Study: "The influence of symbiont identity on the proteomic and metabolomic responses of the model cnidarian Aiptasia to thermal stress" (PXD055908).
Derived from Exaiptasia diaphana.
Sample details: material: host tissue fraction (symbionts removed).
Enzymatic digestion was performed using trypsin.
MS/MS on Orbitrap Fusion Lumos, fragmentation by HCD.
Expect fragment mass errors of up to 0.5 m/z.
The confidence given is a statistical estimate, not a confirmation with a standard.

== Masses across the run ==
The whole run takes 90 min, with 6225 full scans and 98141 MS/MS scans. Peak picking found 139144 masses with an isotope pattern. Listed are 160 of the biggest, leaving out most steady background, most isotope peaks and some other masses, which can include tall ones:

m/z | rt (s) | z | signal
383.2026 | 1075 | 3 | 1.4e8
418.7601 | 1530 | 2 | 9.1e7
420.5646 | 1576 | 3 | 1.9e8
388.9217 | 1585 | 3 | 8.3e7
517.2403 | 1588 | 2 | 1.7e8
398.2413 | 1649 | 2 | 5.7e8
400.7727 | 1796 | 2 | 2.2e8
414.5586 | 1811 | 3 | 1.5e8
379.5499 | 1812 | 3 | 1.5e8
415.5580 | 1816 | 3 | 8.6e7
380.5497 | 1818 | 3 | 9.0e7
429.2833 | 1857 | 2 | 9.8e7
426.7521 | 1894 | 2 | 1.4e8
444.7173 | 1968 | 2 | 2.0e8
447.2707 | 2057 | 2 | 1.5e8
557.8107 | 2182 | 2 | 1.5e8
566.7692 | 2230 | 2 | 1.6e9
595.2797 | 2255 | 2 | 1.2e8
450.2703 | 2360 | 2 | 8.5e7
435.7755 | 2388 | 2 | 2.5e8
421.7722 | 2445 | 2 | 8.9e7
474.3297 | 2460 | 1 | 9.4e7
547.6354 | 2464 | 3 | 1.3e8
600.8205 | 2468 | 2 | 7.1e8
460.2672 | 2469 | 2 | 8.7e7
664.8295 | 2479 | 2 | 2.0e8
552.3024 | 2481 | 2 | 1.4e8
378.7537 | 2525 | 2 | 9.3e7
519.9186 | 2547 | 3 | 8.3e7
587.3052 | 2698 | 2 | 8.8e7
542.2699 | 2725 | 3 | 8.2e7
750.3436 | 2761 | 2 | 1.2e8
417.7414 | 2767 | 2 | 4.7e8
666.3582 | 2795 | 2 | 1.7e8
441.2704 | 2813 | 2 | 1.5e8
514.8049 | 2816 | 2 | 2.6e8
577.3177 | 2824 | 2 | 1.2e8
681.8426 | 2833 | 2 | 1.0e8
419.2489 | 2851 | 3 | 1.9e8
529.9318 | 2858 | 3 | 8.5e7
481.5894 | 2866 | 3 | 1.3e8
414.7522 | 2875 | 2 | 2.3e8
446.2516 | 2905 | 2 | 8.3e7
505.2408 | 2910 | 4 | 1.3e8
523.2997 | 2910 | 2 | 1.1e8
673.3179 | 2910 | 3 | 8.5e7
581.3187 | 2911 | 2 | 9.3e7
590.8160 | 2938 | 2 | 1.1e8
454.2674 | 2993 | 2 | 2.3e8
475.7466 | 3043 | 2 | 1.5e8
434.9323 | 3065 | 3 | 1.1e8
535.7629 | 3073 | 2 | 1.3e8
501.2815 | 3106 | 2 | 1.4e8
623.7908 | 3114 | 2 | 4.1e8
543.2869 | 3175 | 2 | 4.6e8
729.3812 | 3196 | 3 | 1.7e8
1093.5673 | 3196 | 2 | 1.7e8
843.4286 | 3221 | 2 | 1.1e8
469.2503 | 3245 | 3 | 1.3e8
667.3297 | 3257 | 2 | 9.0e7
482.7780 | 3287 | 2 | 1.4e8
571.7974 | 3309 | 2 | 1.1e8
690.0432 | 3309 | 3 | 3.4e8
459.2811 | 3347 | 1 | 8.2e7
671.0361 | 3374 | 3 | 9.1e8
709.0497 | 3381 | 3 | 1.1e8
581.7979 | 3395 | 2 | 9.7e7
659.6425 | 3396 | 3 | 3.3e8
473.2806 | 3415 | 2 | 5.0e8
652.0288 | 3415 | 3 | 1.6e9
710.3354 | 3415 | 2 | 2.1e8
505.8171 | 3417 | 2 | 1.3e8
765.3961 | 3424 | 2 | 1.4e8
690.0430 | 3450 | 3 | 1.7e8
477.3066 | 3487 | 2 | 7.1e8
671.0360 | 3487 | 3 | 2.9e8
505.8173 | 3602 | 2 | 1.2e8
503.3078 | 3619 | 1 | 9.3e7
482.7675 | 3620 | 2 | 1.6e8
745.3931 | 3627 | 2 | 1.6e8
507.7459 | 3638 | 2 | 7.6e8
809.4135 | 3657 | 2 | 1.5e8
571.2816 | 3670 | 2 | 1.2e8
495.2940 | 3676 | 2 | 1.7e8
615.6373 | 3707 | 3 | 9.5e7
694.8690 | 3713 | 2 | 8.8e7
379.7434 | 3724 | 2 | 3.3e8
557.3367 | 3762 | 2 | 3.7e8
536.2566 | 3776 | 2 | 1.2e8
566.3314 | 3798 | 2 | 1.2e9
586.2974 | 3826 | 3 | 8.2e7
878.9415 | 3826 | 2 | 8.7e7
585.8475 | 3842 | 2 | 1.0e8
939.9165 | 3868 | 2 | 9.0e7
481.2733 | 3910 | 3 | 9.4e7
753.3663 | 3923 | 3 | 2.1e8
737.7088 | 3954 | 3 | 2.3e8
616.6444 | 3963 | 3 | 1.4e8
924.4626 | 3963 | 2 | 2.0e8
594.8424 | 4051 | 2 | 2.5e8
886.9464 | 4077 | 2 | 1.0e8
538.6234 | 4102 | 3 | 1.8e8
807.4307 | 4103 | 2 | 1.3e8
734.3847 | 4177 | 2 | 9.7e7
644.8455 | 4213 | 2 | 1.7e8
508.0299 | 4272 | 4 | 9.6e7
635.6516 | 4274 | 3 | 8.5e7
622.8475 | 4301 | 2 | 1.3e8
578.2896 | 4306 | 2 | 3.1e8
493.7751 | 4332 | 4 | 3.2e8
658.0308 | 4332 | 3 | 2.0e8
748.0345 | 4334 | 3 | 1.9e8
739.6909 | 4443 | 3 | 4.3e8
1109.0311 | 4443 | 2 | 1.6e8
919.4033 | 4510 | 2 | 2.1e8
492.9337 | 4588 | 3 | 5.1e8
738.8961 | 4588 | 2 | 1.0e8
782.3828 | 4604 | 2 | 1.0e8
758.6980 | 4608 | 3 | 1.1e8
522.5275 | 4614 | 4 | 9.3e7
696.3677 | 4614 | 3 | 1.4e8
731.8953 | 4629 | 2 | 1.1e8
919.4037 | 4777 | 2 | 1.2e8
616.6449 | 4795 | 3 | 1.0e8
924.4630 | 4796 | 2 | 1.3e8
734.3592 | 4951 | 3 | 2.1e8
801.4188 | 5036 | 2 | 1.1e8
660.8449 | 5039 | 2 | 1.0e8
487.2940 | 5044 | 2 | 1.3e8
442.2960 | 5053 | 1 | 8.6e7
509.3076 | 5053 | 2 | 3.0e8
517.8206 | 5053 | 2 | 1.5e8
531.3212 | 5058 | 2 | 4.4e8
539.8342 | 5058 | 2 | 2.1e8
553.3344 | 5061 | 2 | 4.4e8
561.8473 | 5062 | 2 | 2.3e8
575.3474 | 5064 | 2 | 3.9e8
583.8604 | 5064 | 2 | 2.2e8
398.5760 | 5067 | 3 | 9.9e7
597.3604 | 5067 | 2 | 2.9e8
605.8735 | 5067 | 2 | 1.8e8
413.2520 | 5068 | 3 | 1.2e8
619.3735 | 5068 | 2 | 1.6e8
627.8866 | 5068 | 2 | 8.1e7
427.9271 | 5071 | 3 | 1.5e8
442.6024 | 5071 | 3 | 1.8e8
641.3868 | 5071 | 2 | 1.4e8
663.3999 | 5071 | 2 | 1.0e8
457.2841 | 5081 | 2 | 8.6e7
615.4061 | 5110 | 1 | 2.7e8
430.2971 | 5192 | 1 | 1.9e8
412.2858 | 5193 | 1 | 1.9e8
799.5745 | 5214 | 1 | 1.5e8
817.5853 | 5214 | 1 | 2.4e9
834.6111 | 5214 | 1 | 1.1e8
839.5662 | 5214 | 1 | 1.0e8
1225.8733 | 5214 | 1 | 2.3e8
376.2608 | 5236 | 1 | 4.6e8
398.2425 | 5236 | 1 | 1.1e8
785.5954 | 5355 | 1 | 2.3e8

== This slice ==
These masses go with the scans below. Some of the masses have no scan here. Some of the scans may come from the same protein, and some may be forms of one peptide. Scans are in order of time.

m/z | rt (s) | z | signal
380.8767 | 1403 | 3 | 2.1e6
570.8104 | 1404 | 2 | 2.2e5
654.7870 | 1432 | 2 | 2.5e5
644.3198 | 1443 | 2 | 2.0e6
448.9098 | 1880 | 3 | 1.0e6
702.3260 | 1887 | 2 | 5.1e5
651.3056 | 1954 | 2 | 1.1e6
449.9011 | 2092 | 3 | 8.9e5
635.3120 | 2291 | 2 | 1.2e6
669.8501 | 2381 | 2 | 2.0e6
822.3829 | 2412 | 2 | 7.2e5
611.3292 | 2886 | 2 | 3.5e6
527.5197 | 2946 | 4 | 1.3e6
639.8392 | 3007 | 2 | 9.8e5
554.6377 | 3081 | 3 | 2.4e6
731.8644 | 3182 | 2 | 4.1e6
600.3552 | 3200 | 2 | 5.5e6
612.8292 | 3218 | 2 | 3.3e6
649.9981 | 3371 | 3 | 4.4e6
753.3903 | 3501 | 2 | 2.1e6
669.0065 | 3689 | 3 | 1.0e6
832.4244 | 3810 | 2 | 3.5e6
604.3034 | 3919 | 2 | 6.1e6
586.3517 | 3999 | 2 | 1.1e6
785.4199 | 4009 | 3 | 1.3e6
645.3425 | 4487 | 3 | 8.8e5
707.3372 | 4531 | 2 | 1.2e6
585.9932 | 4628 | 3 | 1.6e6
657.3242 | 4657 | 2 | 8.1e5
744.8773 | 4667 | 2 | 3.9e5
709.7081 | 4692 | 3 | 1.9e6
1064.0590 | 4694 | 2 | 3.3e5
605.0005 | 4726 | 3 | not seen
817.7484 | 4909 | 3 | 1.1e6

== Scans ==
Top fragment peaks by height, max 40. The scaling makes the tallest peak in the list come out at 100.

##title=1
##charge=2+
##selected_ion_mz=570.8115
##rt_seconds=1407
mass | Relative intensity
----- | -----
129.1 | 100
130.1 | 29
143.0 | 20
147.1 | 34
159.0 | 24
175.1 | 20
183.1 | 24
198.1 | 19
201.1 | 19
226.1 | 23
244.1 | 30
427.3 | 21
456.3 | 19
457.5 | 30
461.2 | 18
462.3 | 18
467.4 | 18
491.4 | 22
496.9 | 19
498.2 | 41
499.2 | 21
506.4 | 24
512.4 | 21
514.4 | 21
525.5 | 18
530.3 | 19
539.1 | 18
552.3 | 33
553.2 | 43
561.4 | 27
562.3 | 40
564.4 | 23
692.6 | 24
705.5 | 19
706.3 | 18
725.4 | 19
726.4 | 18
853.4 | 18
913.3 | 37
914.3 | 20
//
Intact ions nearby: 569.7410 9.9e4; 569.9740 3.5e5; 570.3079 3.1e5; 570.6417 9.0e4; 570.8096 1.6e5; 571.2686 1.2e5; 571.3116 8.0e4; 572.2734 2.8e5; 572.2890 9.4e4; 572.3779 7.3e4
Interpreted peaks: 175.1 is y1; 498.2 is y4; 725.4 is y6; 913.3 is y8; 457.5 is y8 2+; 514.4 is y9 2+; 530.3 is b5; 244.1 is y2-H2O; 914.3 is y8 iso1
Sequence: LNSTNLHVSR (0.98)
Source protein: Uncharacterized protein (A0A913WWD4)

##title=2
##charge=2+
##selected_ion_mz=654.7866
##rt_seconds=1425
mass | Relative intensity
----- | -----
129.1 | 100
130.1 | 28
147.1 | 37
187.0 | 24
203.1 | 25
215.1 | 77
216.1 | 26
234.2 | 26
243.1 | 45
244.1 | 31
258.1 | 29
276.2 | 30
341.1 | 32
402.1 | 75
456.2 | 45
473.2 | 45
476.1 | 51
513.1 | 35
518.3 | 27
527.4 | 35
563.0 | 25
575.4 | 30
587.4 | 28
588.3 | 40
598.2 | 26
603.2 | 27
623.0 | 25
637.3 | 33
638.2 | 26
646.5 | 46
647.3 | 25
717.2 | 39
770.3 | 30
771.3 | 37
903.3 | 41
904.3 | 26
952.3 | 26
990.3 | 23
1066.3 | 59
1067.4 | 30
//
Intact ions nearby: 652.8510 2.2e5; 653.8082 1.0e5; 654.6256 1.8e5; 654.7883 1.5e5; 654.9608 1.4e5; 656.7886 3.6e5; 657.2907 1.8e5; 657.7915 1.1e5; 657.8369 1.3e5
Interpreted peaks: 147.1 is y1; 276.2 is y2; 476.1 is y4; 575.4 is y5; 952.3 is y8; 1066.3 is y9; 598.2 is y10 2+; 243.1 is b2; 129.1 is y1-H2O; 258.1 is y2-H2O; 717.2 is b6-NH3; 215.1 is a2; 1067.4 is y9 iso1
Sequence: LENDM[Oxidation]DVAEEK (0.99)
Source protein: Uncharacterized protein (A0A913WWD4)

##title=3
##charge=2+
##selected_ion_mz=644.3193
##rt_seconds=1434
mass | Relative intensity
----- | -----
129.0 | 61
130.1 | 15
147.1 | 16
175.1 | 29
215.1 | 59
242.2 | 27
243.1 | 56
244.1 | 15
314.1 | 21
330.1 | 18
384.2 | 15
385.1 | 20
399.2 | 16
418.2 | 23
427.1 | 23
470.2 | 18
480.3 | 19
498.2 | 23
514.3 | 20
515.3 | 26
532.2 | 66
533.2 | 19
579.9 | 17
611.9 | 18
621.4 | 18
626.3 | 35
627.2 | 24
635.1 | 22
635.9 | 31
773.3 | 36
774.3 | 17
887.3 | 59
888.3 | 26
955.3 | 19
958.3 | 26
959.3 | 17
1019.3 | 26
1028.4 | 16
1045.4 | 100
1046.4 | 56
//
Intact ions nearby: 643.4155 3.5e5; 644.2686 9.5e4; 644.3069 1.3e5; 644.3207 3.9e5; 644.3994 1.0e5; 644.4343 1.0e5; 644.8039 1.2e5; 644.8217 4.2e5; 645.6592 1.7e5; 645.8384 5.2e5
Interpreted peaks: 175.1 is y1; 418.2 is y3; 532.2 is y4; 773.3 is y6; 887.3 is y7; 958.3 is y8; 1045.4 is y9; 243.1 is b2; 330.1 is b3; 515.3 is b5; 1028.4 is y9-NH3; 498.2 is b5-NH3; 626.3 is b6-NH3; 215.1 is a2; 514.3 is y4-H2O or y9-H2O 2+; 635.1 is precursor-H2O 2+; 533.2 is y4 iso1; 774.3 is y6 iso1; 888.3 is y7 iso1; 959.3 is y8 iso1; 1046.4 is y9 iso1
Sequence: LESANQINNER (0.99)
Source protein: Uncharacterized protein (A0A913WWD4)

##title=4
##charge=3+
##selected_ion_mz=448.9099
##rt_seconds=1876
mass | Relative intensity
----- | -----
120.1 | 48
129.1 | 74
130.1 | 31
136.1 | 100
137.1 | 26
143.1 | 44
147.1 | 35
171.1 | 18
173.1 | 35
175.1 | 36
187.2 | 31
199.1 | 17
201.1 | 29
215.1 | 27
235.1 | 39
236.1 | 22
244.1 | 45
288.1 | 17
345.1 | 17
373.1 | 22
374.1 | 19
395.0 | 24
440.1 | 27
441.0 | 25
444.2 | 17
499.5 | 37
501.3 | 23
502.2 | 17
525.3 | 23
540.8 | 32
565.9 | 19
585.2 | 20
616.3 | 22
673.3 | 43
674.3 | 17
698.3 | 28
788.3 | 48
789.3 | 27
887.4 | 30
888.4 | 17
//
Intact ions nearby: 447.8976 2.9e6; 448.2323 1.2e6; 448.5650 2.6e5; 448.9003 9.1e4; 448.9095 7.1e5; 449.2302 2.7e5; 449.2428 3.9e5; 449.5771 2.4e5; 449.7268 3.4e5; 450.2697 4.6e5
Interpreted peaks: 175.1 is y1; 501.3 is y4; 616.3 is y5; 673.3 is y6; 788.3 is y7; 395.0 is y7 2+; 887.4 is y8; 444.2 is y8 2+; 565.9 is y10 2+; 215.1 is b2; 440.1 is b4-H2O; 187.2 is a2; 674.3 is y6 iso1; 789.3 is y7 iso1; 888.4 is y8 iso1
Sequence: LTDQVDGDVVKR (0.99)
Source protein: Uncharacterized protein (A0A913WWD4)

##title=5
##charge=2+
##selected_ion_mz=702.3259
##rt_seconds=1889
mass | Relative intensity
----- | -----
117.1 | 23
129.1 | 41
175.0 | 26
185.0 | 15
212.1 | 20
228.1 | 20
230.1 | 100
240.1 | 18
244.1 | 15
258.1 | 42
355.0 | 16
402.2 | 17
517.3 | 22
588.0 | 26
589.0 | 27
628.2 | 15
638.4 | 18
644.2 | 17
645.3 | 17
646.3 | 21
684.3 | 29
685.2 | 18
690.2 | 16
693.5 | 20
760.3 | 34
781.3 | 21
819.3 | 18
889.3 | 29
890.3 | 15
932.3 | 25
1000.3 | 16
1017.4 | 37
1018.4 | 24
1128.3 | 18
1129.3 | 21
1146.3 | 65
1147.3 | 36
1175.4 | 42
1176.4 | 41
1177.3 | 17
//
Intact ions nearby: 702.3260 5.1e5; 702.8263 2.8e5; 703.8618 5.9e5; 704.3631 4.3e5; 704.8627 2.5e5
Interpreted peaks: 175.0 is y1; 402.2 is y3; 517.3 is y4; 646.3 is y5; 760.3 is y6; 889.3 is y7; 1017.4 is y8; 1146.3 is y9; 258.1 is b2; 644.2 is b5; 628.2 is y5-H2O; 1000.3 is y8-NH3; 1129.3 is y9-NH3; 240.1 is b2-H2O; 117.1 is a1; 230.1 is a2; 693.5 is precursor-H2O 2+; 890.3 is y7 iso1; 1018.4 is y8 iso1; 1147.3 is y9 iso1
Sequence: [Carbamidomethyl]-SLEQENEDLNR (0.65); alternatively anything else (0.35)
Source protein: Uncharacterized protein (A0A913WWD4), if the peptide is right

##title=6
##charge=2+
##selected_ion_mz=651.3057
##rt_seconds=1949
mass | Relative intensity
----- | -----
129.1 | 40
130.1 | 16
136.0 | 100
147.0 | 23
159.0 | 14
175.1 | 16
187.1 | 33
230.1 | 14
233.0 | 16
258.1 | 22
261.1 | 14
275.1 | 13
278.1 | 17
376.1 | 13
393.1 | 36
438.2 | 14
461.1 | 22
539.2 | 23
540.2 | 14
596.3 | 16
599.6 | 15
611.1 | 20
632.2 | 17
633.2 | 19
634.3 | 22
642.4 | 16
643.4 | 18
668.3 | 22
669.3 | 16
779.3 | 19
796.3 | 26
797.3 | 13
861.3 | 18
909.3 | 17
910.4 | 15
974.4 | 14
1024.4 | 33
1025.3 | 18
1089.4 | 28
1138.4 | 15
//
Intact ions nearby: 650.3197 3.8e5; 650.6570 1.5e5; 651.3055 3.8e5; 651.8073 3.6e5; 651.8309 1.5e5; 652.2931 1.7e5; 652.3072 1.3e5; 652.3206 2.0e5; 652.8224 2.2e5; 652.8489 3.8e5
Interpreted peaks: 147.0 is y1; 275.1 is y2; 438.2 is y3; 539.2 is y4; 668.3 is y5; 796.3 is y6; 909.3 is y7; 1024.4 is y8; 278.1 is b2; 393.1 is b3; 634.3 is b5; 129.1 is y1-H2O; 258.1 is y2-NH3; 779.3 is y6-NH3; 261.1 is b2-NH3; 376.1 is b3-NH3; 1138.4 is y9 or b9-NH3; 642.4 is precursor-H2O 2+; 797.3 is y6 iso1; 1025.3 is y8 iso1
Sequence: YNDLQETYQK (0.99)
Source protein: Uncharacterized protein (A0A913WWD4)

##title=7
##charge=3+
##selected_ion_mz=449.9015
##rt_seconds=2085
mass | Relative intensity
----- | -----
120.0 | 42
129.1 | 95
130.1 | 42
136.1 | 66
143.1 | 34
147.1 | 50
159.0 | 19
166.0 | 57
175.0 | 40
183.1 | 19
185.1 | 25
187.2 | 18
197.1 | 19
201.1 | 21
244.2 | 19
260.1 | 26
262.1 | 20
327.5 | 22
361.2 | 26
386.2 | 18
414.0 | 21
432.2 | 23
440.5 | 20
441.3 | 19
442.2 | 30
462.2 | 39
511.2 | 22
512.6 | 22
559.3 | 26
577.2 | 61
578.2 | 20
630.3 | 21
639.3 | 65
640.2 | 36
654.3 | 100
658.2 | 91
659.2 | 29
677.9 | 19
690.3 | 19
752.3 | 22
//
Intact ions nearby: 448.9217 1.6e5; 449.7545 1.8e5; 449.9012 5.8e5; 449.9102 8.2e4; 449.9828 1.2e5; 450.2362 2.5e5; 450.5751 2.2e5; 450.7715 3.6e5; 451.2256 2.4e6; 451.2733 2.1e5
Interpreted peaks: 175.0 is y1; 262.1 is y2; 361.2 is y3; 462.2 is y4; 577.2 is y5; 690.3 is y6; 442.2 is b4; 658.2 is b6; 386.2 is b7 2+; 559.3 is y5-H2O; 511.2 is b5-H2O; 244.2 is a2 or y2-H2O; 578.2 is y5 iso1; 659.2 is b6 iso1
Sequence: DRAVSELDTVSR (0.98)
Source protein: Uncharacterized protein (A0A913WWD4)

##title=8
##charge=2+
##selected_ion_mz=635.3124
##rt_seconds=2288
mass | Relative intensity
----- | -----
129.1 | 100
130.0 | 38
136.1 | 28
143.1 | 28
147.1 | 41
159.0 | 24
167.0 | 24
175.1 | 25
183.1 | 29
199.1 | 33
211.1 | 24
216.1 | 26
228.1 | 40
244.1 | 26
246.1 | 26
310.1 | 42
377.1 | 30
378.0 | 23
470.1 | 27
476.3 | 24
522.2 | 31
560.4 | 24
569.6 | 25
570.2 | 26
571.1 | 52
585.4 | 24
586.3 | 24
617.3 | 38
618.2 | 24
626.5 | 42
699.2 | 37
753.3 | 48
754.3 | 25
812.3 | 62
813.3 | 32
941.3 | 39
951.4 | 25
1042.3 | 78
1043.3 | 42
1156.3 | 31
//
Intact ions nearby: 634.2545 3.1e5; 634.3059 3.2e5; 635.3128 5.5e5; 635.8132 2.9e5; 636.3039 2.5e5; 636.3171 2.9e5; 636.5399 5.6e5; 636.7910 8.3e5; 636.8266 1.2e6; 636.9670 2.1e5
Interpreted peaks: 147.1 is y1; 310.1 is y2; 470.1 is y3; 571.1 is y4; 699.2 is y5; 812.3 is y6; 941.3 is y7; 1042.3 is y8; 1156.3 is y9; 228.1 is b2; 129.1 is y1-H2O; 211.1 is b2-NH3; 626.5 is precursor-H2O 2+; 136.1 is immonium Y; 813.3 is y6 iso1; 1043.3 is y8 iso1
Sequence: INTELQTC[Carbamidomethyl]YK (0.99)
Source protein: Uncharacterized protein (A0A913WWD4)

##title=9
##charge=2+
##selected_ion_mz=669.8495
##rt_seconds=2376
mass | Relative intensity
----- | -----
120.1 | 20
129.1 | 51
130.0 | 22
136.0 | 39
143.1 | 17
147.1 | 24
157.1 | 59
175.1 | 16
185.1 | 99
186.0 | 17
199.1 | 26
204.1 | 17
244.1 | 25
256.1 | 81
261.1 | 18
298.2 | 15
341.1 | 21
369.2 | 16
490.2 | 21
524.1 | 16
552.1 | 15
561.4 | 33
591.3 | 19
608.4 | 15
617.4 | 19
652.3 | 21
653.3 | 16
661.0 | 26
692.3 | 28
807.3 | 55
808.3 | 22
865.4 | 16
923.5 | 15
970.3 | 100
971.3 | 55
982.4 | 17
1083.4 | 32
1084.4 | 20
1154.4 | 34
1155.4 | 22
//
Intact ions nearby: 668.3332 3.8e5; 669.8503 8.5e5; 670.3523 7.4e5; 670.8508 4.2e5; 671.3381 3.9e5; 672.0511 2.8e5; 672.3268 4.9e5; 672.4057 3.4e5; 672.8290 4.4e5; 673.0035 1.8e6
Interpreted peaks: 147.1 is y1; 261.1 is y2; 490.2 is y4; 591.3 is y5; 692.3 is y6; 807.3 is y7; 970.3 is y8; 1083.4 is y9; 1154.4 is y10; 185.1 is b2; 256.1 is b3; 369.2 is b4; 129.1 is y1-H2O; 244.1 is y2-NH3; 157.1 is a2; 341.1 is a4; 661.0 is precursor-H2O 2+; 136.0 is immonium Y; 808.3 is y7 iso1; 971.3 is y8 iso1; 1084.4 is y9 iso1; 1155.4 is y10 iso1
Sequence: LAALYDTTTQNK (0.99)
Source protein: Uncharacterized protein (A0A913WWD4)

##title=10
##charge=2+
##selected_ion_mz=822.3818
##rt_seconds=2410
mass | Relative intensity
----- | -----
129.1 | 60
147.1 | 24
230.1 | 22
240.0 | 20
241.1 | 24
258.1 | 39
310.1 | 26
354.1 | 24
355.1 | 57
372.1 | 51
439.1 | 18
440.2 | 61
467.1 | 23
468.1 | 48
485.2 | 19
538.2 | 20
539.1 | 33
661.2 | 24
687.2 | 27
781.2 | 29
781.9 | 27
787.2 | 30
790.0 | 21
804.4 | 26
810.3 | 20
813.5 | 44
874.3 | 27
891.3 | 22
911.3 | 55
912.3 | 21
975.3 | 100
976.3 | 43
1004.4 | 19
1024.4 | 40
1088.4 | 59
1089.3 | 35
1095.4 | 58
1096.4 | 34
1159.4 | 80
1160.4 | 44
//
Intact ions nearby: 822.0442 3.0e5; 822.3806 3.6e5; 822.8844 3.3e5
Interpreted peaks: 147.1 is y1; 310.1 is y2; 439.1 is y3; 787.2 is y6; 874.3 is y7; 975.3 is y8; 1088.4 is y9; 1159.4 is y10; 258.1 is b2; 372.1 is b3; 485.2 is b4; 240.0 is b2-H2O; 241.1 is b2-NH3; 354.1 is b3-H2O; 355.1 is b3-NH3; 467.1 is b4-H2O; 468.1 is b4-NH3; 538.2 is b5-H2O; 539.1 is b5-NH3; 230.1 is a2; 813.5 is precursor-H2O 2+; 976.3 is y8 iso1; 1089.3 is y9 iso1; 1160.4 is y10 iso1
Sequence: QENIAITSSM[Oxidation]NEYK (0.99)
Source protein: Uncharacterized protein (A0A913WWD4)

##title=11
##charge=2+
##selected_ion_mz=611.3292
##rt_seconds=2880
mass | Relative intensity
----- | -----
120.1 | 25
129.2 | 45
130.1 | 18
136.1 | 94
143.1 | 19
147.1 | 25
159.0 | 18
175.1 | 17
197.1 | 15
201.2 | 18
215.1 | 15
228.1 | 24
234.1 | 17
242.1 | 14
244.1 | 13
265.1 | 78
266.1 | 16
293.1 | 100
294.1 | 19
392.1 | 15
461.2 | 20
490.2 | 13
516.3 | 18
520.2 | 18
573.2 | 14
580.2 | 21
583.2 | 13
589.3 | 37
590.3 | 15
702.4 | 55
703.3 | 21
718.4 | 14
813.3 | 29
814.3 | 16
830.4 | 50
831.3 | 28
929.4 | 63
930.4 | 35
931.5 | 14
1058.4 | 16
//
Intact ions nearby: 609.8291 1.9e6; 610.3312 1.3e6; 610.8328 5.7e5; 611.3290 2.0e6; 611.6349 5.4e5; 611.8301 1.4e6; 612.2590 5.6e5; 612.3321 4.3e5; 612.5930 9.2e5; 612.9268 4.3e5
Interpreted peaks: 147.1 is y1; 234.1 is y2; 461.2 is y4; 589.3 is y5; 702.4 is y6; 830.4 is y7; 929.4 is y8; 293.1 is b2; 392.1 is b3; 520.2 is b4; 129.2 is y1-H2O; 813.3 is y7-NH3; 265.1 is a2; 1058.4 is y9 or b9-NH3; 590.3 is y5 iso1; 703.3 is y6 iso1; 814.3 is y7-NH3 iso1; 831.3 is y7 iso1; 930.4 is y8 iso1
Sequence: YEVQIQNLSK (0.99)
Source protein: Uncharacterized protein (A0A913WWD4)

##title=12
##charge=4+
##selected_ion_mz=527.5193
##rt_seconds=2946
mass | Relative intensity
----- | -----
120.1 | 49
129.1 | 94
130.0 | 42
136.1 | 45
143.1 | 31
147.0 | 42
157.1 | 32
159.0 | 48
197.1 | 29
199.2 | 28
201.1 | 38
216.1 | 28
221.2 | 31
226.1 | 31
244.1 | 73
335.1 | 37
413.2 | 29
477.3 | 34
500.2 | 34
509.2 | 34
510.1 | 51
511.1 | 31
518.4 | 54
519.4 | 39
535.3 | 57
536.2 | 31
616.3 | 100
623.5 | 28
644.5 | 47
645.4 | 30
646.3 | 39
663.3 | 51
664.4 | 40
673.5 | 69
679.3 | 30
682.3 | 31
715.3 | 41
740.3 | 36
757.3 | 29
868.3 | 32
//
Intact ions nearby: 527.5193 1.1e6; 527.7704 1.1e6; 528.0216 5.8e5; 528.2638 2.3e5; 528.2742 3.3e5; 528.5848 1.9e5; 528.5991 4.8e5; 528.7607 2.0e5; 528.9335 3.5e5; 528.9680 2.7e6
Interpreted peaks: 147.0 is y1; 335.1 is y3; 535.3 is y5; 663.3 is y6; 623.5 is y11 2+; 159.0 is b2; 673.5 is b12 2+; 129.1 is y1-H2O; 216.1 is y2-H2O
Sequence: ASQDKESDLKNEVQSLTSK (0.90)
Source protein: Uncharacterized protein (A0A913WWD4)

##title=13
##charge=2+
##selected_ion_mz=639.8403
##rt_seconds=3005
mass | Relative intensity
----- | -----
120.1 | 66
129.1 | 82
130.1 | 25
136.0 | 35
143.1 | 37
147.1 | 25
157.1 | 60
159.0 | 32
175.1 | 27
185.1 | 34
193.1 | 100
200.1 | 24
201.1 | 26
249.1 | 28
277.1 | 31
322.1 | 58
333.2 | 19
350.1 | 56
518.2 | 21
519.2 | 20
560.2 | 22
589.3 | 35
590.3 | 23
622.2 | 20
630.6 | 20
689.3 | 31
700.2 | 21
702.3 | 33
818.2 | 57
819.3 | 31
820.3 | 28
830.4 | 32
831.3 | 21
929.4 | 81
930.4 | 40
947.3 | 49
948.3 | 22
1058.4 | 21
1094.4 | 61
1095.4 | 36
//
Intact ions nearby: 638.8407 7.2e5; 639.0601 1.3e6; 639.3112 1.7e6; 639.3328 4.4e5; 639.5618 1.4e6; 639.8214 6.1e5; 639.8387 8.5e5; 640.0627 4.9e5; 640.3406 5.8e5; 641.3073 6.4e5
Compared with scan 11, the neutral mass is about 57.02 Da heavier. The peaks in common include scan 11's y1, y5, y6, y7 and y8. Shifted by that mass: that scan's b2 to 350.1.
Interpreted peaks: 147.1 is y1; 589.3 is y5; 702.3 is y6; 830.4 is y7; 929.4 is y8; 350.1 is b2; 818.2 is b6; 560.2 is b4-NH3; 322.1 is a2; 630.6 is precursor-H2O 2+; 819.3 is b6 iso1; 831.3 is y7 iso1; 930.4 is y8 iso1
Sequence: YE[Carbamidomethyl]VQIQNLSK (0.65); alternatively [Carbamidomethyl]-YEVQIQNLSK (0.10); alternatively anything else (0.25)
The site of the modification is ambiguous.
Source protein: Uncharacterized protein (A0A913WWD4), if the peptide is right

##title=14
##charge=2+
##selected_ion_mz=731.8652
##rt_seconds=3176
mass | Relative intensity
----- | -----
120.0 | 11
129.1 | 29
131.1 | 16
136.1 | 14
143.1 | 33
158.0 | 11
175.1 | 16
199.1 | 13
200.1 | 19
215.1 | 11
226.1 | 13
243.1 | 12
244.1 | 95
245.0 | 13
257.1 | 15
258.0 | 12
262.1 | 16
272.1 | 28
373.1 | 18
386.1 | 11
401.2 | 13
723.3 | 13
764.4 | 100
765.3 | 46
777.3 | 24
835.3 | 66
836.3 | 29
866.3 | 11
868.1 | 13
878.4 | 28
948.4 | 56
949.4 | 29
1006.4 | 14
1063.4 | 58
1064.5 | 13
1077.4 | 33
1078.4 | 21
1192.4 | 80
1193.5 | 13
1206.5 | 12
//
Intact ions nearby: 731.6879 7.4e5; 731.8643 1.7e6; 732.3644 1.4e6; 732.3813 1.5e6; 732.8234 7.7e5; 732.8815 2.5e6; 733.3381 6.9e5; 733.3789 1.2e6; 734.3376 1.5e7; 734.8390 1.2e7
Interpreted peaks: 175.1 is y1; 262.1 is y2; 764.4 is y6; 835.3 is y7; 948.4 is y8; 1077.4 is y9; 1206.5 is y10; 143.1 is b2; 257.1 is b3; 386.1 is b4; 158.0 is y1-NH3; 244.1 is y2-H2O; 373.1 is y3-H2O; 136.1 is immonium Y; 765.3 is y6 iso1; 836.3 is y7 iso1; 949.4 is y8 iso1; 1078.4 is y9 iso1
Sequence: AANEELAPLYESR (0.99)
Source protein: Uncharacterized protein (A0A913WWD4)

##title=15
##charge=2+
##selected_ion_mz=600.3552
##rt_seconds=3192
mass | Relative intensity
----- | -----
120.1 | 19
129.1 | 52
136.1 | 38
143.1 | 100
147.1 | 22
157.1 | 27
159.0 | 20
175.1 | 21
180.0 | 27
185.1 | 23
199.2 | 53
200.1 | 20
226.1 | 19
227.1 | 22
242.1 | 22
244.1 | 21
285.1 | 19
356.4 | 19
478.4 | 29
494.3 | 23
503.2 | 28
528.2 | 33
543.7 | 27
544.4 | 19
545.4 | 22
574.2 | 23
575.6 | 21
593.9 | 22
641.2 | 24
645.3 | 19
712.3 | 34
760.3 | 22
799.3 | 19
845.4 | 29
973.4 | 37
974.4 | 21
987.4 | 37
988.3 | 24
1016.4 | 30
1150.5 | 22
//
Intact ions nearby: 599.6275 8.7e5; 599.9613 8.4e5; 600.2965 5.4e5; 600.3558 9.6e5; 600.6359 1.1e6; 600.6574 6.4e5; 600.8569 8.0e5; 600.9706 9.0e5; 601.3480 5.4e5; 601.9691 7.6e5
Interpreted peaks: 147.1 is y1; 545.4 is y5; 845.4 is y8; 973.4 is y9; 543.7 is y10 2+; 227.1 is b2; 129.1 is y1-H2O; 242.1 is y2-H2O; 478.4 is y9-H2O 2+; 199.2 is a2; 974.4 is y9 iso1
Sequence: LLQDNAALTLK (0.90)
Source protein: Uncharacterized protein (A0A913WWD4)

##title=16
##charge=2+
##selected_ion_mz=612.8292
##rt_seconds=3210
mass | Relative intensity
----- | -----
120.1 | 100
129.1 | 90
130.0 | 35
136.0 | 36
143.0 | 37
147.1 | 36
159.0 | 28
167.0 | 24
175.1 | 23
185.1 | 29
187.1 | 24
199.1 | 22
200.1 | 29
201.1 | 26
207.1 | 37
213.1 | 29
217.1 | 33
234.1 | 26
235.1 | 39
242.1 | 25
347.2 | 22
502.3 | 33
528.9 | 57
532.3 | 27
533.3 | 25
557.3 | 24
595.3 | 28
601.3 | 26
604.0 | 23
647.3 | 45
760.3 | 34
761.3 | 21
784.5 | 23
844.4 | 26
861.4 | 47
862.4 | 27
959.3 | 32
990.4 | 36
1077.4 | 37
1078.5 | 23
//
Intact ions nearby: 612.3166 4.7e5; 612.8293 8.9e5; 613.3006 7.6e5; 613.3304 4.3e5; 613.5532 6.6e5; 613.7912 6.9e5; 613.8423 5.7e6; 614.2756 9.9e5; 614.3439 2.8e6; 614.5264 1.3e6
Interpreted peaks: 147.1 is y1; 234.1 is y2; 347.2 is y3; 647.3 is y6; 760.3 is y7; 861.4 is y8; 990.4 is y9; 1077.4 is y10; 235.1 is b2; 129.1 is y1-H2O; 844.4 is y8-NH3; 207.1 is a2; 217.1 is b2-H2O or y2-NH3; 604.0 is precursor-H2O 2+; 862.4 is y8 iso1
Sequence: FSETLNSVISK (0.99)
Source protein: Uncharacterized protein (A0A913WWD4)

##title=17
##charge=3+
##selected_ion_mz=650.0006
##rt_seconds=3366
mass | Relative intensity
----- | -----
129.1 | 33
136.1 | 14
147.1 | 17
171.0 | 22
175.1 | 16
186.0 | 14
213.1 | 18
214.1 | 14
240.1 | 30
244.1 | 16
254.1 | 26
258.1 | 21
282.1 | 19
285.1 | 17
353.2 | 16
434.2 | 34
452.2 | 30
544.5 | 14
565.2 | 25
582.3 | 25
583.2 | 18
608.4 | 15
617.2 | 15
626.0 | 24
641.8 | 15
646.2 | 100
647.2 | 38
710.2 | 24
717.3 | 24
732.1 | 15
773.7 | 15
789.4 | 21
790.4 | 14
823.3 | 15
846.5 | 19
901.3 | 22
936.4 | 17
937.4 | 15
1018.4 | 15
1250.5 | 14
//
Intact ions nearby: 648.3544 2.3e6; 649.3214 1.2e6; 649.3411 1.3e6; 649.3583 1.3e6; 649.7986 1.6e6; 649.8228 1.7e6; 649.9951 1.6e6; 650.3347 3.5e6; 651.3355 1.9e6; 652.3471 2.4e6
Interpreted peaks: 175.1 is y1; 710.2 is y5; 823.3 is y6; 936.4 is y7; 1250.5 is y10; 626.0 is y10 2+; 732.1 is y12 2+; 789.4 is y13 2+; 258.1 is b2; 240.1 is b2-H2O; 353.2 is b3-H2O; 582.3 is b5-NH3; 136.1 is immonium Y
Sequence: EQLNNVNAELLDYKER (0.99)
Source protein: Uncharacterized protein (A0A913WWD4)

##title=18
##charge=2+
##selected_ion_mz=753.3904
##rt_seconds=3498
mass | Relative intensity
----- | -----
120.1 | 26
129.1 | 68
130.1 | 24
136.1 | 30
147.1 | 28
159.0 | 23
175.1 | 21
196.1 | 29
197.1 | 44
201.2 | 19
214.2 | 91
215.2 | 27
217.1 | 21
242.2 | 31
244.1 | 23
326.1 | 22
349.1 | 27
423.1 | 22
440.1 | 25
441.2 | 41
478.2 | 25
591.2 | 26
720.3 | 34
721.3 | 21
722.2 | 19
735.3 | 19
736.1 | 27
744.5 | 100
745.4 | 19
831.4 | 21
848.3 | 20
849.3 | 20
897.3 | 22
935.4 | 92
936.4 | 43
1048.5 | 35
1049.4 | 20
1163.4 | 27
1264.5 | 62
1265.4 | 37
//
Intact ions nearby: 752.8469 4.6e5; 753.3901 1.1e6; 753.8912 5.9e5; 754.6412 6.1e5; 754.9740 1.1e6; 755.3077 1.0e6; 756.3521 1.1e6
Interpreted peaks: 147.1 is y1; 349.1 is y3; 478.2 is y4; 591.2 is y5; 720.3 is y6; 848.3 is y7; 935.4 is y8; 1048.5 is y9; 1163.4 is y10; 1264.5 is y11; 242.2 is b2; 129.1 is y1-H2O; 831.4 is y7-NH3; 326.1 is b3-NH3; 440.1 is b4-H2O; 441.2 is b4-NH3; 897.3 is b8-H2O; 214.2 is a2; 744.5 is precursor-H2O 2+; 936.4 is y8 iso1; 1049.4 is y9 iso1; 1265.4 is y11 iso1
Sequence: QITDLSQELETTK (0.99)
Source protein: Uncharacterized protein (A0A913WWD4)

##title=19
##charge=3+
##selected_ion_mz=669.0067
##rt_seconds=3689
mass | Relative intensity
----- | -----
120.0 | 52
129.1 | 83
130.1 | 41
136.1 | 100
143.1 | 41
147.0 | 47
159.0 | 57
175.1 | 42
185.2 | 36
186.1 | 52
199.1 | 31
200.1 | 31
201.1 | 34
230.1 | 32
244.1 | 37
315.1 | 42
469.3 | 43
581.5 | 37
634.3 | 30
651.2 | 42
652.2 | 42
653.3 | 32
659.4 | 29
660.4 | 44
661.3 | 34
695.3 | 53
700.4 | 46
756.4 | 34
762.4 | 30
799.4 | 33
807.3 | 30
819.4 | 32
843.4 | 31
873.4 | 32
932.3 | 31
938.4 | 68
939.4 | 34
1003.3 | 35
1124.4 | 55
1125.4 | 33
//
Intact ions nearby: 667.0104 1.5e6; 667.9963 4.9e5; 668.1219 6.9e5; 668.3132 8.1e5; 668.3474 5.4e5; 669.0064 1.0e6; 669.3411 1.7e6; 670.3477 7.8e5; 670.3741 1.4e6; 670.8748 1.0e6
Interpreted peaks: no assignments
Sequence: unidentified

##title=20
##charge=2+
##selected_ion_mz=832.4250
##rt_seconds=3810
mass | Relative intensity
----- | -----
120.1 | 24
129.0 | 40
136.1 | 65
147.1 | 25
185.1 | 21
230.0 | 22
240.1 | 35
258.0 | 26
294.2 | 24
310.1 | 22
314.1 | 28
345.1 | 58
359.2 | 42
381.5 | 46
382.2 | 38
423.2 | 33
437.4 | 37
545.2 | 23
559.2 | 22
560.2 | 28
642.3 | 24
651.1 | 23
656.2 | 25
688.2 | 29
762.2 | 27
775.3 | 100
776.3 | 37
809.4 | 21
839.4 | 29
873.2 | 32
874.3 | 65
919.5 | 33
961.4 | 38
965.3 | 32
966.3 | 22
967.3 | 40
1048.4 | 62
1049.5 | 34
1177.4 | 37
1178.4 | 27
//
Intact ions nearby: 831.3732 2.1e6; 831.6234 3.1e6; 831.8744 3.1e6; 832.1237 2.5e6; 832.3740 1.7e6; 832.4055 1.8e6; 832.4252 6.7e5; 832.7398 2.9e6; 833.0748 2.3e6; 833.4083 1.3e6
Interpreted peaks: 147.1 is y1; 310.1 is y2; 651.1 is y5; 965.3 is y8; 258.0 is b2; 129.0 is y1-H2O; 240.1 is b2-H2O; 230.0 is a2; 136.1 is immonium Y; 966.3 is y8 iso1
Sequence: EQLNNVNAELLDYK at M+1 (0.75); alternatively anything else (0.25)
Source protein: Uncharacterized protein (A0A913WWD4), if the peptide is right

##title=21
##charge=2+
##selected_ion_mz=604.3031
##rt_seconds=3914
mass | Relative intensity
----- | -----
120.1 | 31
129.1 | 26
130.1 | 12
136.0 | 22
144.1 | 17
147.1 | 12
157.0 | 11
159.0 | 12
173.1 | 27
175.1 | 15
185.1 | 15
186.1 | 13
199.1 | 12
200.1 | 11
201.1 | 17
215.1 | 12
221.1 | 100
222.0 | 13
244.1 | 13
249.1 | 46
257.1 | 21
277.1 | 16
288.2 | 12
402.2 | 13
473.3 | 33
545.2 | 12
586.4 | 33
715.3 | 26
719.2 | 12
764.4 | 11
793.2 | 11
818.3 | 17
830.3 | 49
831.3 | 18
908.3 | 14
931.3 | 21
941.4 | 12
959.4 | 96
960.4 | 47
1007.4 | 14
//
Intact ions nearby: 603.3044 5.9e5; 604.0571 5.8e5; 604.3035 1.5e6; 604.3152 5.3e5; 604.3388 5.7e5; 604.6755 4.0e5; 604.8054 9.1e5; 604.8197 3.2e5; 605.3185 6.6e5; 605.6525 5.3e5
Interpreted peaks: 175.1 is y1; 288.2 is y2; 402.2 is y3; 473.3 is y4; 586.4 is y5; 715.3 is y6; 830.3 is y7; 959.4 is y8; 249.1 is b2; 157.0 is y1-H2O; 221.1 is a2; 120.1 is immonium F; 831.3 is y7 iso1; 960.4 is y8 iso1
Sequence: TFEDEIANLR (0.99)
Source protein: Uncharacterized protein (A0A913WWD4)

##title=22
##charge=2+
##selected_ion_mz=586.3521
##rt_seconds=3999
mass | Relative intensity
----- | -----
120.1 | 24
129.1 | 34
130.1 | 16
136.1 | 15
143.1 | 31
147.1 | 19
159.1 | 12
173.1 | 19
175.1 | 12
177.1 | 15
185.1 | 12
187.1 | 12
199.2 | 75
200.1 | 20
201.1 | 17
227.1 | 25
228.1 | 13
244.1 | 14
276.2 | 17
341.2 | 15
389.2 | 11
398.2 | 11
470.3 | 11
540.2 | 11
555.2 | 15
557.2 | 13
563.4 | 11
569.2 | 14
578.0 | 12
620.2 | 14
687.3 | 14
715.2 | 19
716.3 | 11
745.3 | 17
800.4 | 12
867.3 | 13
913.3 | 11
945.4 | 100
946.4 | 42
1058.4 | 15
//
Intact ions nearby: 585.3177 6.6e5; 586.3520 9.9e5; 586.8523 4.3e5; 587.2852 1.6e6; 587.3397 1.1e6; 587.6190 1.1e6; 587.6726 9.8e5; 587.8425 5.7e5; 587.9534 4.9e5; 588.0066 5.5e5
Interpreted peaks: 147.1 is y1; 276.2 is y2; 389.2 is y3; 745.3 is y6; 945.4 is y8; 1058.4 is y9; 227.1 is b2; 129.1 is y1-H2O; 199.2 is a2; 946.4 is y8 iso1
Sequence: IISLNLEIEK (0.99)
Source protein: Uncharacterized protein (A0A913WWD4)

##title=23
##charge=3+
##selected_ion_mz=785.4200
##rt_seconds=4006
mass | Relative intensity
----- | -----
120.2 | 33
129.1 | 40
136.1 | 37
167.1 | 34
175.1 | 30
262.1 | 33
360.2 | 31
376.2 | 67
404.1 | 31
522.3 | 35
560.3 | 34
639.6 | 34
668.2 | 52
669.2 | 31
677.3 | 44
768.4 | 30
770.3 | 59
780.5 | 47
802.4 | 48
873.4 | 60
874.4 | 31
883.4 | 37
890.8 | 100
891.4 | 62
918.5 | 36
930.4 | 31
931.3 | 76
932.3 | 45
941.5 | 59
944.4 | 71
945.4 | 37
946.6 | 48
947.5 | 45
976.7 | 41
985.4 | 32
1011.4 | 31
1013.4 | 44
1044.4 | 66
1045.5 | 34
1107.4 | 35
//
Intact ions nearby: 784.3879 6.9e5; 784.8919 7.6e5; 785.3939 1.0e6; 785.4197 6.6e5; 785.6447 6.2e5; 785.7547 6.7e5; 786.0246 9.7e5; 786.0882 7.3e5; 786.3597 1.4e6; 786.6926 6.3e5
Interpreted peaks: 175.1 is y1; 360.2 is y3; 560.3 is y5; 802.4 is y7; 931.3 is y8; 1044.4 is y9; 770.3 is b7; 883.4 is b8; 1011.4 is b9; 941.5 is b17 2+; 932.3 is y8 iso1; 1045.5 is y9 iso1
Sequence: ARETIAQLQAEVLENQSIANR (0.99)
Source protein: Uncharacterized protein (A0A913WWD4)

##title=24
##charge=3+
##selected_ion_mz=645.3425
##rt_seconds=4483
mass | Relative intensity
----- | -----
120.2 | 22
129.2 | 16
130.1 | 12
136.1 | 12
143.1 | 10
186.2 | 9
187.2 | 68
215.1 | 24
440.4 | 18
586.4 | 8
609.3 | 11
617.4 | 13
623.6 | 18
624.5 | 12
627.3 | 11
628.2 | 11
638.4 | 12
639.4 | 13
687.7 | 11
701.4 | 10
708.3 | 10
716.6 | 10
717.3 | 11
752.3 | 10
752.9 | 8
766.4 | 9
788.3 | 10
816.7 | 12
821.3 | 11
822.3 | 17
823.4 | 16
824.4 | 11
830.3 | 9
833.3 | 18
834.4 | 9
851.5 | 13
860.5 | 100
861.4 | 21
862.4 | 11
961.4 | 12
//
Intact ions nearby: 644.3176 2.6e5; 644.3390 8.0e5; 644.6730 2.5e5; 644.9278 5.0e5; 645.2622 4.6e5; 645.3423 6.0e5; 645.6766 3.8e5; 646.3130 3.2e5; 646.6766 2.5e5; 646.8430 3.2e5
Interpreted peaks: 617.4 is y5; 833.3 is y7; 961.4 is y8; 638.4 is y11 2+; 752.3 is y13 2+; 215.1 is b2; 187.2 is a2; 860.5 is y15 2+ or b8; 639.4 is precursor-H2O 3+; 834.4 is y7 iso1
Sequence: TLSEEVSNLKSELETVR (0.99)
Source protein: Uncharacterized protein (A0A913WWD4)

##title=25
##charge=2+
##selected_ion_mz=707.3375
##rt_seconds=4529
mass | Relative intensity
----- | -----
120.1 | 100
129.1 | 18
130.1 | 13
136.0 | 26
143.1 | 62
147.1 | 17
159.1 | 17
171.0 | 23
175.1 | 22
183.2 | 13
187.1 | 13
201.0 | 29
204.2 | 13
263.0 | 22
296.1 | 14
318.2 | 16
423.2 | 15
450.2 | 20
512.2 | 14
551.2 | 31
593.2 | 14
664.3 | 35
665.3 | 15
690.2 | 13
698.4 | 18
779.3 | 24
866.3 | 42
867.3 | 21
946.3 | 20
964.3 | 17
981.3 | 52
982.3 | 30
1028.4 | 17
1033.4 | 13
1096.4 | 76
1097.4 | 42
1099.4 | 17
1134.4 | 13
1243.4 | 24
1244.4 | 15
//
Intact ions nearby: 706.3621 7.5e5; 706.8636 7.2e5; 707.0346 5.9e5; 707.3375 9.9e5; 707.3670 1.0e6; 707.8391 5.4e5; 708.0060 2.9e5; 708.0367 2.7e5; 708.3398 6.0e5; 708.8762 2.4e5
Interpreted peaks: 175.1 is y1; 450.2 is y3; 551.2 is y4; 664.3 is y5; 779.3 is y6; 866.3 is y7; 981.3 is y8; 1096.4 is y9; 1243.4 is y10; 171.0 is b2; 318.2 is b3; 964.3 is b9; 946.3 is b9-H2O; 143.1 is a2; 698.4 is precursor-H2O 2+; 120.1 is immonium F; 665.3 is y5 iso1; 867.3 is y7 iso1; 982.3 is y8 iso1; 1097.4 is y9 iso1; 1244.4 is y10 iso1
Sequence: GLFDDSDLTFQR (0.99)
Source protein: Uncharacterized protein (A0A913WWD4)

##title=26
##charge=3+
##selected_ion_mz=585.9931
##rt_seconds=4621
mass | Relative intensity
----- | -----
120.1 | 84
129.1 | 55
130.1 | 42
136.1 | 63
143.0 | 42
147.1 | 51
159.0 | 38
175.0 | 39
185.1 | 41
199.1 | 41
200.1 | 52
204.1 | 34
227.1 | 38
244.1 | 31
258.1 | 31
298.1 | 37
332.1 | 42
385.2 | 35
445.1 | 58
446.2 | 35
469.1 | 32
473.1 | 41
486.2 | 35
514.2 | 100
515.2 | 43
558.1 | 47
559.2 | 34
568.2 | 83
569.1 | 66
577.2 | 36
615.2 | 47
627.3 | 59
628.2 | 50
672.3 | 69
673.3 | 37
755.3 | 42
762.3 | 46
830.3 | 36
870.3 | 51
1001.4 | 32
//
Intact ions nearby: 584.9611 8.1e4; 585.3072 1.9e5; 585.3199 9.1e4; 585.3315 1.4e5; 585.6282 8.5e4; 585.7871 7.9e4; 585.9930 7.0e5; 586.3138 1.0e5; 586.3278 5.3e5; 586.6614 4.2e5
Interpreted peaks: 147.1 is y1; 204.1 is y2; 332.1 is y3; 445.1 is y4; 558.1 is y5; 672.3 is y6; 1001.4 is y9; 385.2 is b3; 514.2 is b4; 627.3 is b5; 755.3 is b6; 870.3 is b7; 486.2 is b8 2+; 515.2 is b4 iso1; 673.3 is y6 iso1
Sequence: RIDELQDTLNLLQGK (0.99)
Source protein: Uncharacterized protein (A0A913WWD4)

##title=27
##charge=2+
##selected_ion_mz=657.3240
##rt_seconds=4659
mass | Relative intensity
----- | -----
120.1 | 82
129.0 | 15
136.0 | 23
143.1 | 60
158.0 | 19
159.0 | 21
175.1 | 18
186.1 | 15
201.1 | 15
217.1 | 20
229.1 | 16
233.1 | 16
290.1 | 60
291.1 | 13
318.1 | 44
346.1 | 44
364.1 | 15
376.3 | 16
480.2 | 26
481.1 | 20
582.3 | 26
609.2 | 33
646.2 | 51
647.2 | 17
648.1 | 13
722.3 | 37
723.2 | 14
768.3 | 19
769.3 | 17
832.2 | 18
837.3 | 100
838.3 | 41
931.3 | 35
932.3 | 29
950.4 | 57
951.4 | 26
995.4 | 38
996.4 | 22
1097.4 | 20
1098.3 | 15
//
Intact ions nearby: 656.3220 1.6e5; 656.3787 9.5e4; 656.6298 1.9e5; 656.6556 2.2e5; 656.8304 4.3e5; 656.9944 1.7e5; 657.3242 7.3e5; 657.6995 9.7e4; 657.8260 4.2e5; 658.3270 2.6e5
Interpreted peaks: 175.1 is y1; 480.2 is y4; 609.2 is y5; 722.3 is y6; 837.3 is y7; 950.4 is y8; 1097.4 is y9; 217.1 is b2; 364.1 is b3; 158.0 is y1-NH3; 346.1 is b3-H2O; 120.1 is immonium F; 136.0 is immonium Y; 723.2 is y6 iso1; 838.3 is y7 iso1; 951.4 is y8 iso1; 1098.3 is y9 iso1
Sequence: DTFLDLEAAYR (0.99)
Source protein: Uncharacterized protein (A0A913WWD4)

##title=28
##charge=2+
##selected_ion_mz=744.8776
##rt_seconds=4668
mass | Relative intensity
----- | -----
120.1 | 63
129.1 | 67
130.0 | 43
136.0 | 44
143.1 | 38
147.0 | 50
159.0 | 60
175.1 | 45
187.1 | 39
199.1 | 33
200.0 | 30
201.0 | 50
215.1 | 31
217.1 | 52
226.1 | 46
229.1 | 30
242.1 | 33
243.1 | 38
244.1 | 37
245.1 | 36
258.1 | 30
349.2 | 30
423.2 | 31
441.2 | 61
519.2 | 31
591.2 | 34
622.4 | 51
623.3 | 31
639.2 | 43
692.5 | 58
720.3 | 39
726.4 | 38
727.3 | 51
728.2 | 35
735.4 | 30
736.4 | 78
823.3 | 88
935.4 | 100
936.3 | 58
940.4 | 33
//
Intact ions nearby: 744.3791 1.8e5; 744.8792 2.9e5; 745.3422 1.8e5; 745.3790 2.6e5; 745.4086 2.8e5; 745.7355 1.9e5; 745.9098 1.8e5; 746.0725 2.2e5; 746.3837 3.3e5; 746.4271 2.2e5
Relative to scan 18, the neutral mass is about 17.03 Da lighter. Shared peaks include that scan's y1, y3, y5, y6 and y8.
Interpreted peaks: 147.0 is y1; 349.2 is y3; 591.2 is y5; 720.3 is y6; 935.4 is y8; 441.2 is b4; 129.1 is y1-H2O; 423.2 is b4-H2O; 936.3 is y8 iso1
Sequence: [Gln->pyro-Glu]-QITDLSQELETTK (0.99)
Source protein: Uncharacterized protein (A0A913WWD4)

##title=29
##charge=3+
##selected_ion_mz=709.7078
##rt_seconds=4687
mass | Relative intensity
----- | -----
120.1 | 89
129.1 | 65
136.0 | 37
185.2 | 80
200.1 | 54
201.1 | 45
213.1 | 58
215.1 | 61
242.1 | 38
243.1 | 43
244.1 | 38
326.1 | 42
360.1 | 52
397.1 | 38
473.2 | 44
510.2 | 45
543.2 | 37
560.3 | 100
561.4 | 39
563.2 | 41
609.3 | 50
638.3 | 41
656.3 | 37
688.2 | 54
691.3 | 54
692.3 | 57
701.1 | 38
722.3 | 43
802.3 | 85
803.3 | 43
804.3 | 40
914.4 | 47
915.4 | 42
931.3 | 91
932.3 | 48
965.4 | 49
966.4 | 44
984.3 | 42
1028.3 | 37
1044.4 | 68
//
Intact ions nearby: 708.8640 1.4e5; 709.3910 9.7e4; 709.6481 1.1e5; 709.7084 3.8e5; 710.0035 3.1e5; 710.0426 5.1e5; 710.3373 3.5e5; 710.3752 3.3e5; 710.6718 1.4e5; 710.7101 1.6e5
Against scan 23, this peptide measures about 227.14 Da lighter. Shared peaks include that scan's y3, y5, y7, y8 and y9. Moved by the same mass: that scan's b7 to 543.2 (b5 here), b8 to 656.3 (b6 here).
Interpreted peaks: 360.1 is y3; 473.2 is y4; 560.3 is y5; 688.2 is y6; 802.3 is y7; 931.3 is y8; 1044.4 is y9; 543.2 is b5; 656.3 is b6; 984.3 is b9; 397.1 is b4-H2O; 638.3 is b6-H2O; 561.4 is y5 iso1; 803.3 is y7 iso1; 932.3 is y8 iso1
Sequence: ETIAQLQAEVLENQSIANR (0.99)
Source protein: Uncharacterized protein (A0A913WWD4)

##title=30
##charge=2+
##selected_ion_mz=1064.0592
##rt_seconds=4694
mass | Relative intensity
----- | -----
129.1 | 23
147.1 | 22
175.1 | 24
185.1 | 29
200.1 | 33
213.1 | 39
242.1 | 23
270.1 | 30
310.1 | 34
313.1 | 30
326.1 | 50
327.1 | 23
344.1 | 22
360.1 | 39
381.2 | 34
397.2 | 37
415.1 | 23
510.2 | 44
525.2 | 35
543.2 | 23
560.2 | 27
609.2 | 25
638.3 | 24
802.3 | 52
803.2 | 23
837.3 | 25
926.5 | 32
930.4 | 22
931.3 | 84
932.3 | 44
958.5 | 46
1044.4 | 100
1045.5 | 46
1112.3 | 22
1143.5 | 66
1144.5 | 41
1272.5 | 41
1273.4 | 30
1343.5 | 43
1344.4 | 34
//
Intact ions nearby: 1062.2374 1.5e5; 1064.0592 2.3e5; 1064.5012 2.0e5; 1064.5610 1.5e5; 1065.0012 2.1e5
The same neutral mass as scan 29, at another charge and at about the same time. Shared peaks include that scan's b5, y3, y5, y7, y8 and y9.
Interpreted peaks: 175.1 is y1; 360.1 is y3; 560.2 is y5; 802.3 is y7; 931.3 is y8; 1044.4 is y9; 1143.5 is y10; 1272.5 is y11; 1343.5 is y12; 344.1 is b3; 415.1 is b4; 543.2 is b5; 213.1 is b2-H2O; 326.1 is b3-H2O; 397.2 is b4-H2O; 525.2 is b5-H2O; 638.3 is b6-H2O; 837.3 is b8-H2O; 803.2 is y7 iso1; 932.3 is y8 iso1; 1045.5 is y9 iso1; 1144.5 is y10 iso1; 1273.4 is y11 iso1; 1344.4 is y12 iso1
Sequence: ETIAQLQAEVLENQSIANR (0.99)
Source protein: Uncharacterized protein (A0A913WWD4)

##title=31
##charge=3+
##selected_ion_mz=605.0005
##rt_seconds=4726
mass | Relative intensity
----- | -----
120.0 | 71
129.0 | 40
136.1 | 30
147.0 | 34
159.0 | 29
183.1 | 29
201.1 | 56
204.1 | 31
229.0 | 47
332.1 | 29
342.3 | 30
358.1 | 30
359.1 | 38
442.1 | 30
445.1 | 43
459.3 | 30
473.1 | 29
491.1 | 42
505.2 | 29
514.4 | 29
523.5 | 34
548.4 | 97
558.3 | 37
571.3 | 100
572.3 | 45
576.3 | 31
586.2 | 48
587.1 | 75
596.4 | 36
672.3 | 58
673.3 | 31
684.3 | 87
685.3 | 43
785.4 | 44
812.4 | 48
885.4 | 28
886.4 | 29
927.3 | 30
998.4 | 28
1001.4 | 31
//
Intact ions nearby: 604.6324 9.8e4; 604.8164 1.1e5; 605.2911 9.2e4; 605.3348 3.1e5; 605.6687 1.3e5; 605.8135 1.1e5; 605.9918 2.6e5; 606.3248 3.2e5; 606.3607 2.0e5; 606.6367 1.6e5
Interpreted peaks: 147.0 is y1; 204.1 is y2; 332.1 is y3; 445.1 is y4; 558.3 is y5; 672.3 is y6; 785.4 is y7; 886.4 is y8; 1001.4 is y9; 442.1 is b3; 684.3 is b5; 812.4 is b6; 927.3 is b7; 514.4 is b8 2+; 129.0 is y1-H2O; 571.3 is b9 2+ or b4; 673.3 is y6 iso1; 685.3 is b5 iso1
Sequence: [Carbamidomethyl]-RIDELQDTLNLLQGK (0.40); alternatively RID[Carbamidomethyl]ELQDTLNLLQGK (0.25); alternatively RIDE[Carbamidomethyl]LQDTLNLLQGK (0.05); alternatively anything else (0.30)
The site of the modification is ambiguous.
Source protein: Uncharacterized protein (A0A913WWD4), if the peptide is right

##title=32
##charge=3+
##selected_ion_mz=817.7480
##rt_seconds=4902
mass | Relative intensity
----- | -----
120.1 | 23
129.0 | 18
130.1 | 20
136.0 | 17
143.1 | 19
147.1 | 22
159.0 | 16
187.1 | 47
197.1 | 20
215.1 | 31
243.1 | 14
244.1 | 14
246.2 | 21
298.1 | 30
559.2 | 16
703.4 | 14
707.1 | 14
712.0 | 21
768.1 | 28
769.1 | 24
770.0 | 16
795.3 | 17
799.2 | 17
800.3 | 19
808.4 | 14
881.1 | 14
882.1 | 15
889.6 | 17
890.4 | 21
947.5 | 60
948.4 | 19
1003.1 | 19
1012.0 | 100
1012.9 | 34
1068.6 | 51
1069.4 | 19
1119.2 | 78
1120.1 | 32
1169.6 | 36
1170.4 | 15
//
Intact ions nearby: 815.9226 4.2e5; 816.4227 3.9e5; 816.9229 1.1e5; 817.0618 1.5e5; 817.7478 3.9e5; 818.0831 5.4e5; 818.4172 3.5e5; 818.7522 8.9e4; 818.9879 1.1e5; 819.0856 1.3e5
Interpreted peaks: 147.1 is y1; 246.2 is y2; 712.0 is y12 2+; 890.4 is y15 2+; 947.5 is y16 2+; 1012.0 is y17 2+; 1068.6 is y18 2+; 1119.2 is y19 2+; 1169.6 is y20 2+; 215.1 is b2; 129.0 is y1-H2O; 130.1 is y1-NH3; 881.1 is y15-H2O 2+; 1003.1 is y17-H2O 2+; 197.1 is b2-H2O; 298.1 is b3-H2O; 187.1 is a2; 559.2 is y5 or b10 2+; 136.0 is immonium Y
Sequence: ITTLEDQIDSYREEAQALEVK (0.99)
Source protein: Uncharacterized protein (A0A913WWD4)

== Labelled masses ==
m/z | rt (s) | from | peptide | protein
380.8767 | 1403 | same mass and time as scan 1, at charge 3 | LNSTNLHVSR | Uncharacterized protein (A0A913WWD4)
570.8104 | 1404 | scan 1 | LNSTNLHVSR | Uncharacterized protein (A0A913WWD4)
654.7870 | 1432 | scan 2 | LENDM[Oxidation]DVAEEK | Uncharacterized protein (A0A913WWD4)
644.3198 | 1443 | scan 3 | LESANQINNER | Uncharacterized protein (A0A913WWD4)
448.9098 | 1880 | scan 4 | LTDQVDGDVVKR | Uncharacterized protein (A0A913WWD4)
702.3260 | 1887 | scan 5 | [Carbamidomethyl]-SLEQENEDLNR (uncertain) | Uncharacterized protein (A0A913WWD4), if the peptide is right
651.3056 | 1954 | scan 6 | YNDLQETYQK | Uncharacterized protein (A0A913WWD4)
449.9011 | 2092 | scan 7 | DRAVSELDTVSR | Uncharacterized protein (A0A913WWD4)
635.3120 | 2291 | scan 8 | INTELQTC[Carbamidomethyl]YK | Uncharacterized protein (A0A913WWD4)
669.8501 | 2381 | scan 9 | LAALYDTTTQNK | Uncharacterized protein (A0A913WWD4)
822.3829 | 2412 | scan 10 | QENIAITSSM[Oxidation]NEYK | Uncharacterized protein (A0A913WWD4)
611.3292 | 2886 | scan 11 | YEVQIQNLSK | Uncharacterized protein (A0A913WWD4)
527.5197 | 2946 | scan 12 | ASQDKESDLKNEVQSLTSK | Uncharacterized protein (A0A913WWD4)
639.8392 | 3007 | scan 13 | YE[Carbamidomethyl]VQIQNLSK (uncertain) | Uncharacterized protein (A0A913WWD4), if the peptide is right
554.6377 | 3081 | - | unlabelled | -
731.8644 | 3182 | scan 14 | AANEELAPLYESR | Uncharacterized protein (A0A913WWD4)
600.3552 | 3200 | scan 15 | LLQDNAALTLK | Uncharacterized protein (A0A913WWD4)
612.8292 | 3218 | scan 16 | FSETLNSVISK | Uncharacterized protein (A0A913WWD4)
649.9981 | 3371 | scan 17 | EQLNNVNAELLDYKER | Uncharacterized protein (A0A913WWD4)
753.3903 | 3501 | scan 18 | QITDLSQELETTK | Uncharacterized protein (A0A913WWD4)
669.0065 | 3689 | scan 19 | unlabelled | -
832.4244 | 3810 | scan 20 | EQLNNVNAELLDYK at M+1 (uncertain) | Uncharacterized protein (A0A913WWD4), if the peptide is right
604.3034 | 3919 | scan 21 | TFEDEIANLR | Uncharacterized protein (A0A913WWD4)
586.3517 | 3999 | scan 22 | IISLNLEIEK | Uncharacterized protein (A0A913WWD4)
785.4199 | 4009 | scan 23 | ARETIAQLQAEVLENQSIANR | Uncharacterized protein (A0A913WWD4)
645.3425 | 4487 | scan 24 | TLSEEVSNLKSELETVR | Uncharacterized protein (A0A913WWD4)
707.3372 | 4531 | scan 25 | GLFDDSDLTFQR | Uncharacterized protein (A0A913WWD4)
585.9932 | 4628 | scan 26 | RIDELQDTLNLLQGK | Uncharacterized protein (A0A913WWD4)
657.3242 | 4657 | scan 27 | DTFLDLEAAYR | Uncharacterized protein (A0A913WWD4)
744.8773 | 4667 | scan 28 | [Gln->pyro-Glu]-QITDLSQELETTK | Uncharacterized protein (A0A913WWD4)
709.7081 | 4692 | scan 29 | ETIAQLQAEVLENQSIANR | Uncharacterized protein (A0A913WWD4)
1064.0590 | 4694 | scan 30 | ETIAQLQAEVLENQSIANR | Uncharacterized protein (A0A913WWD4)
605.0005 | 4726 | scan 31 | [Carbamidomethyl]-RIDELQDTLNLLQGK (only a guess) | Uncharacterized protein (A0A913WWD4), if the peptide is right
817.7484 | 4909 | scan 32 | ITTLEDQIDSYREEAQALEVK | Uncharacterized protein (A0A913WWD4)

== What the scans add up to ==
- Scans 1, 2, 3, 4, 6, 7, 8, 9, 10, 11, 12, 14, 15, 16, 17, 18, 21, 22, 23, 24, 25, 26, 27, 28, 29, 30 and 32: 25 peptides of Uncharacterized protein (A0A913WWD4). These scans cover residues 46-57, 63-73, 256-265, 284-304, 420-432, 435-446, 587-607, 646-655, 800-811, 884-904, 970-985, 999-1009, 1163-1179, 1193-1202, 1237-1255, 1623-1633, 1643-1667, 1883-1892, 1905-1915, 1942-1955, 2059-2068 and 2114-2128 of its 3661 residues. Scans 5, 13, 20 and 31 may belong here too.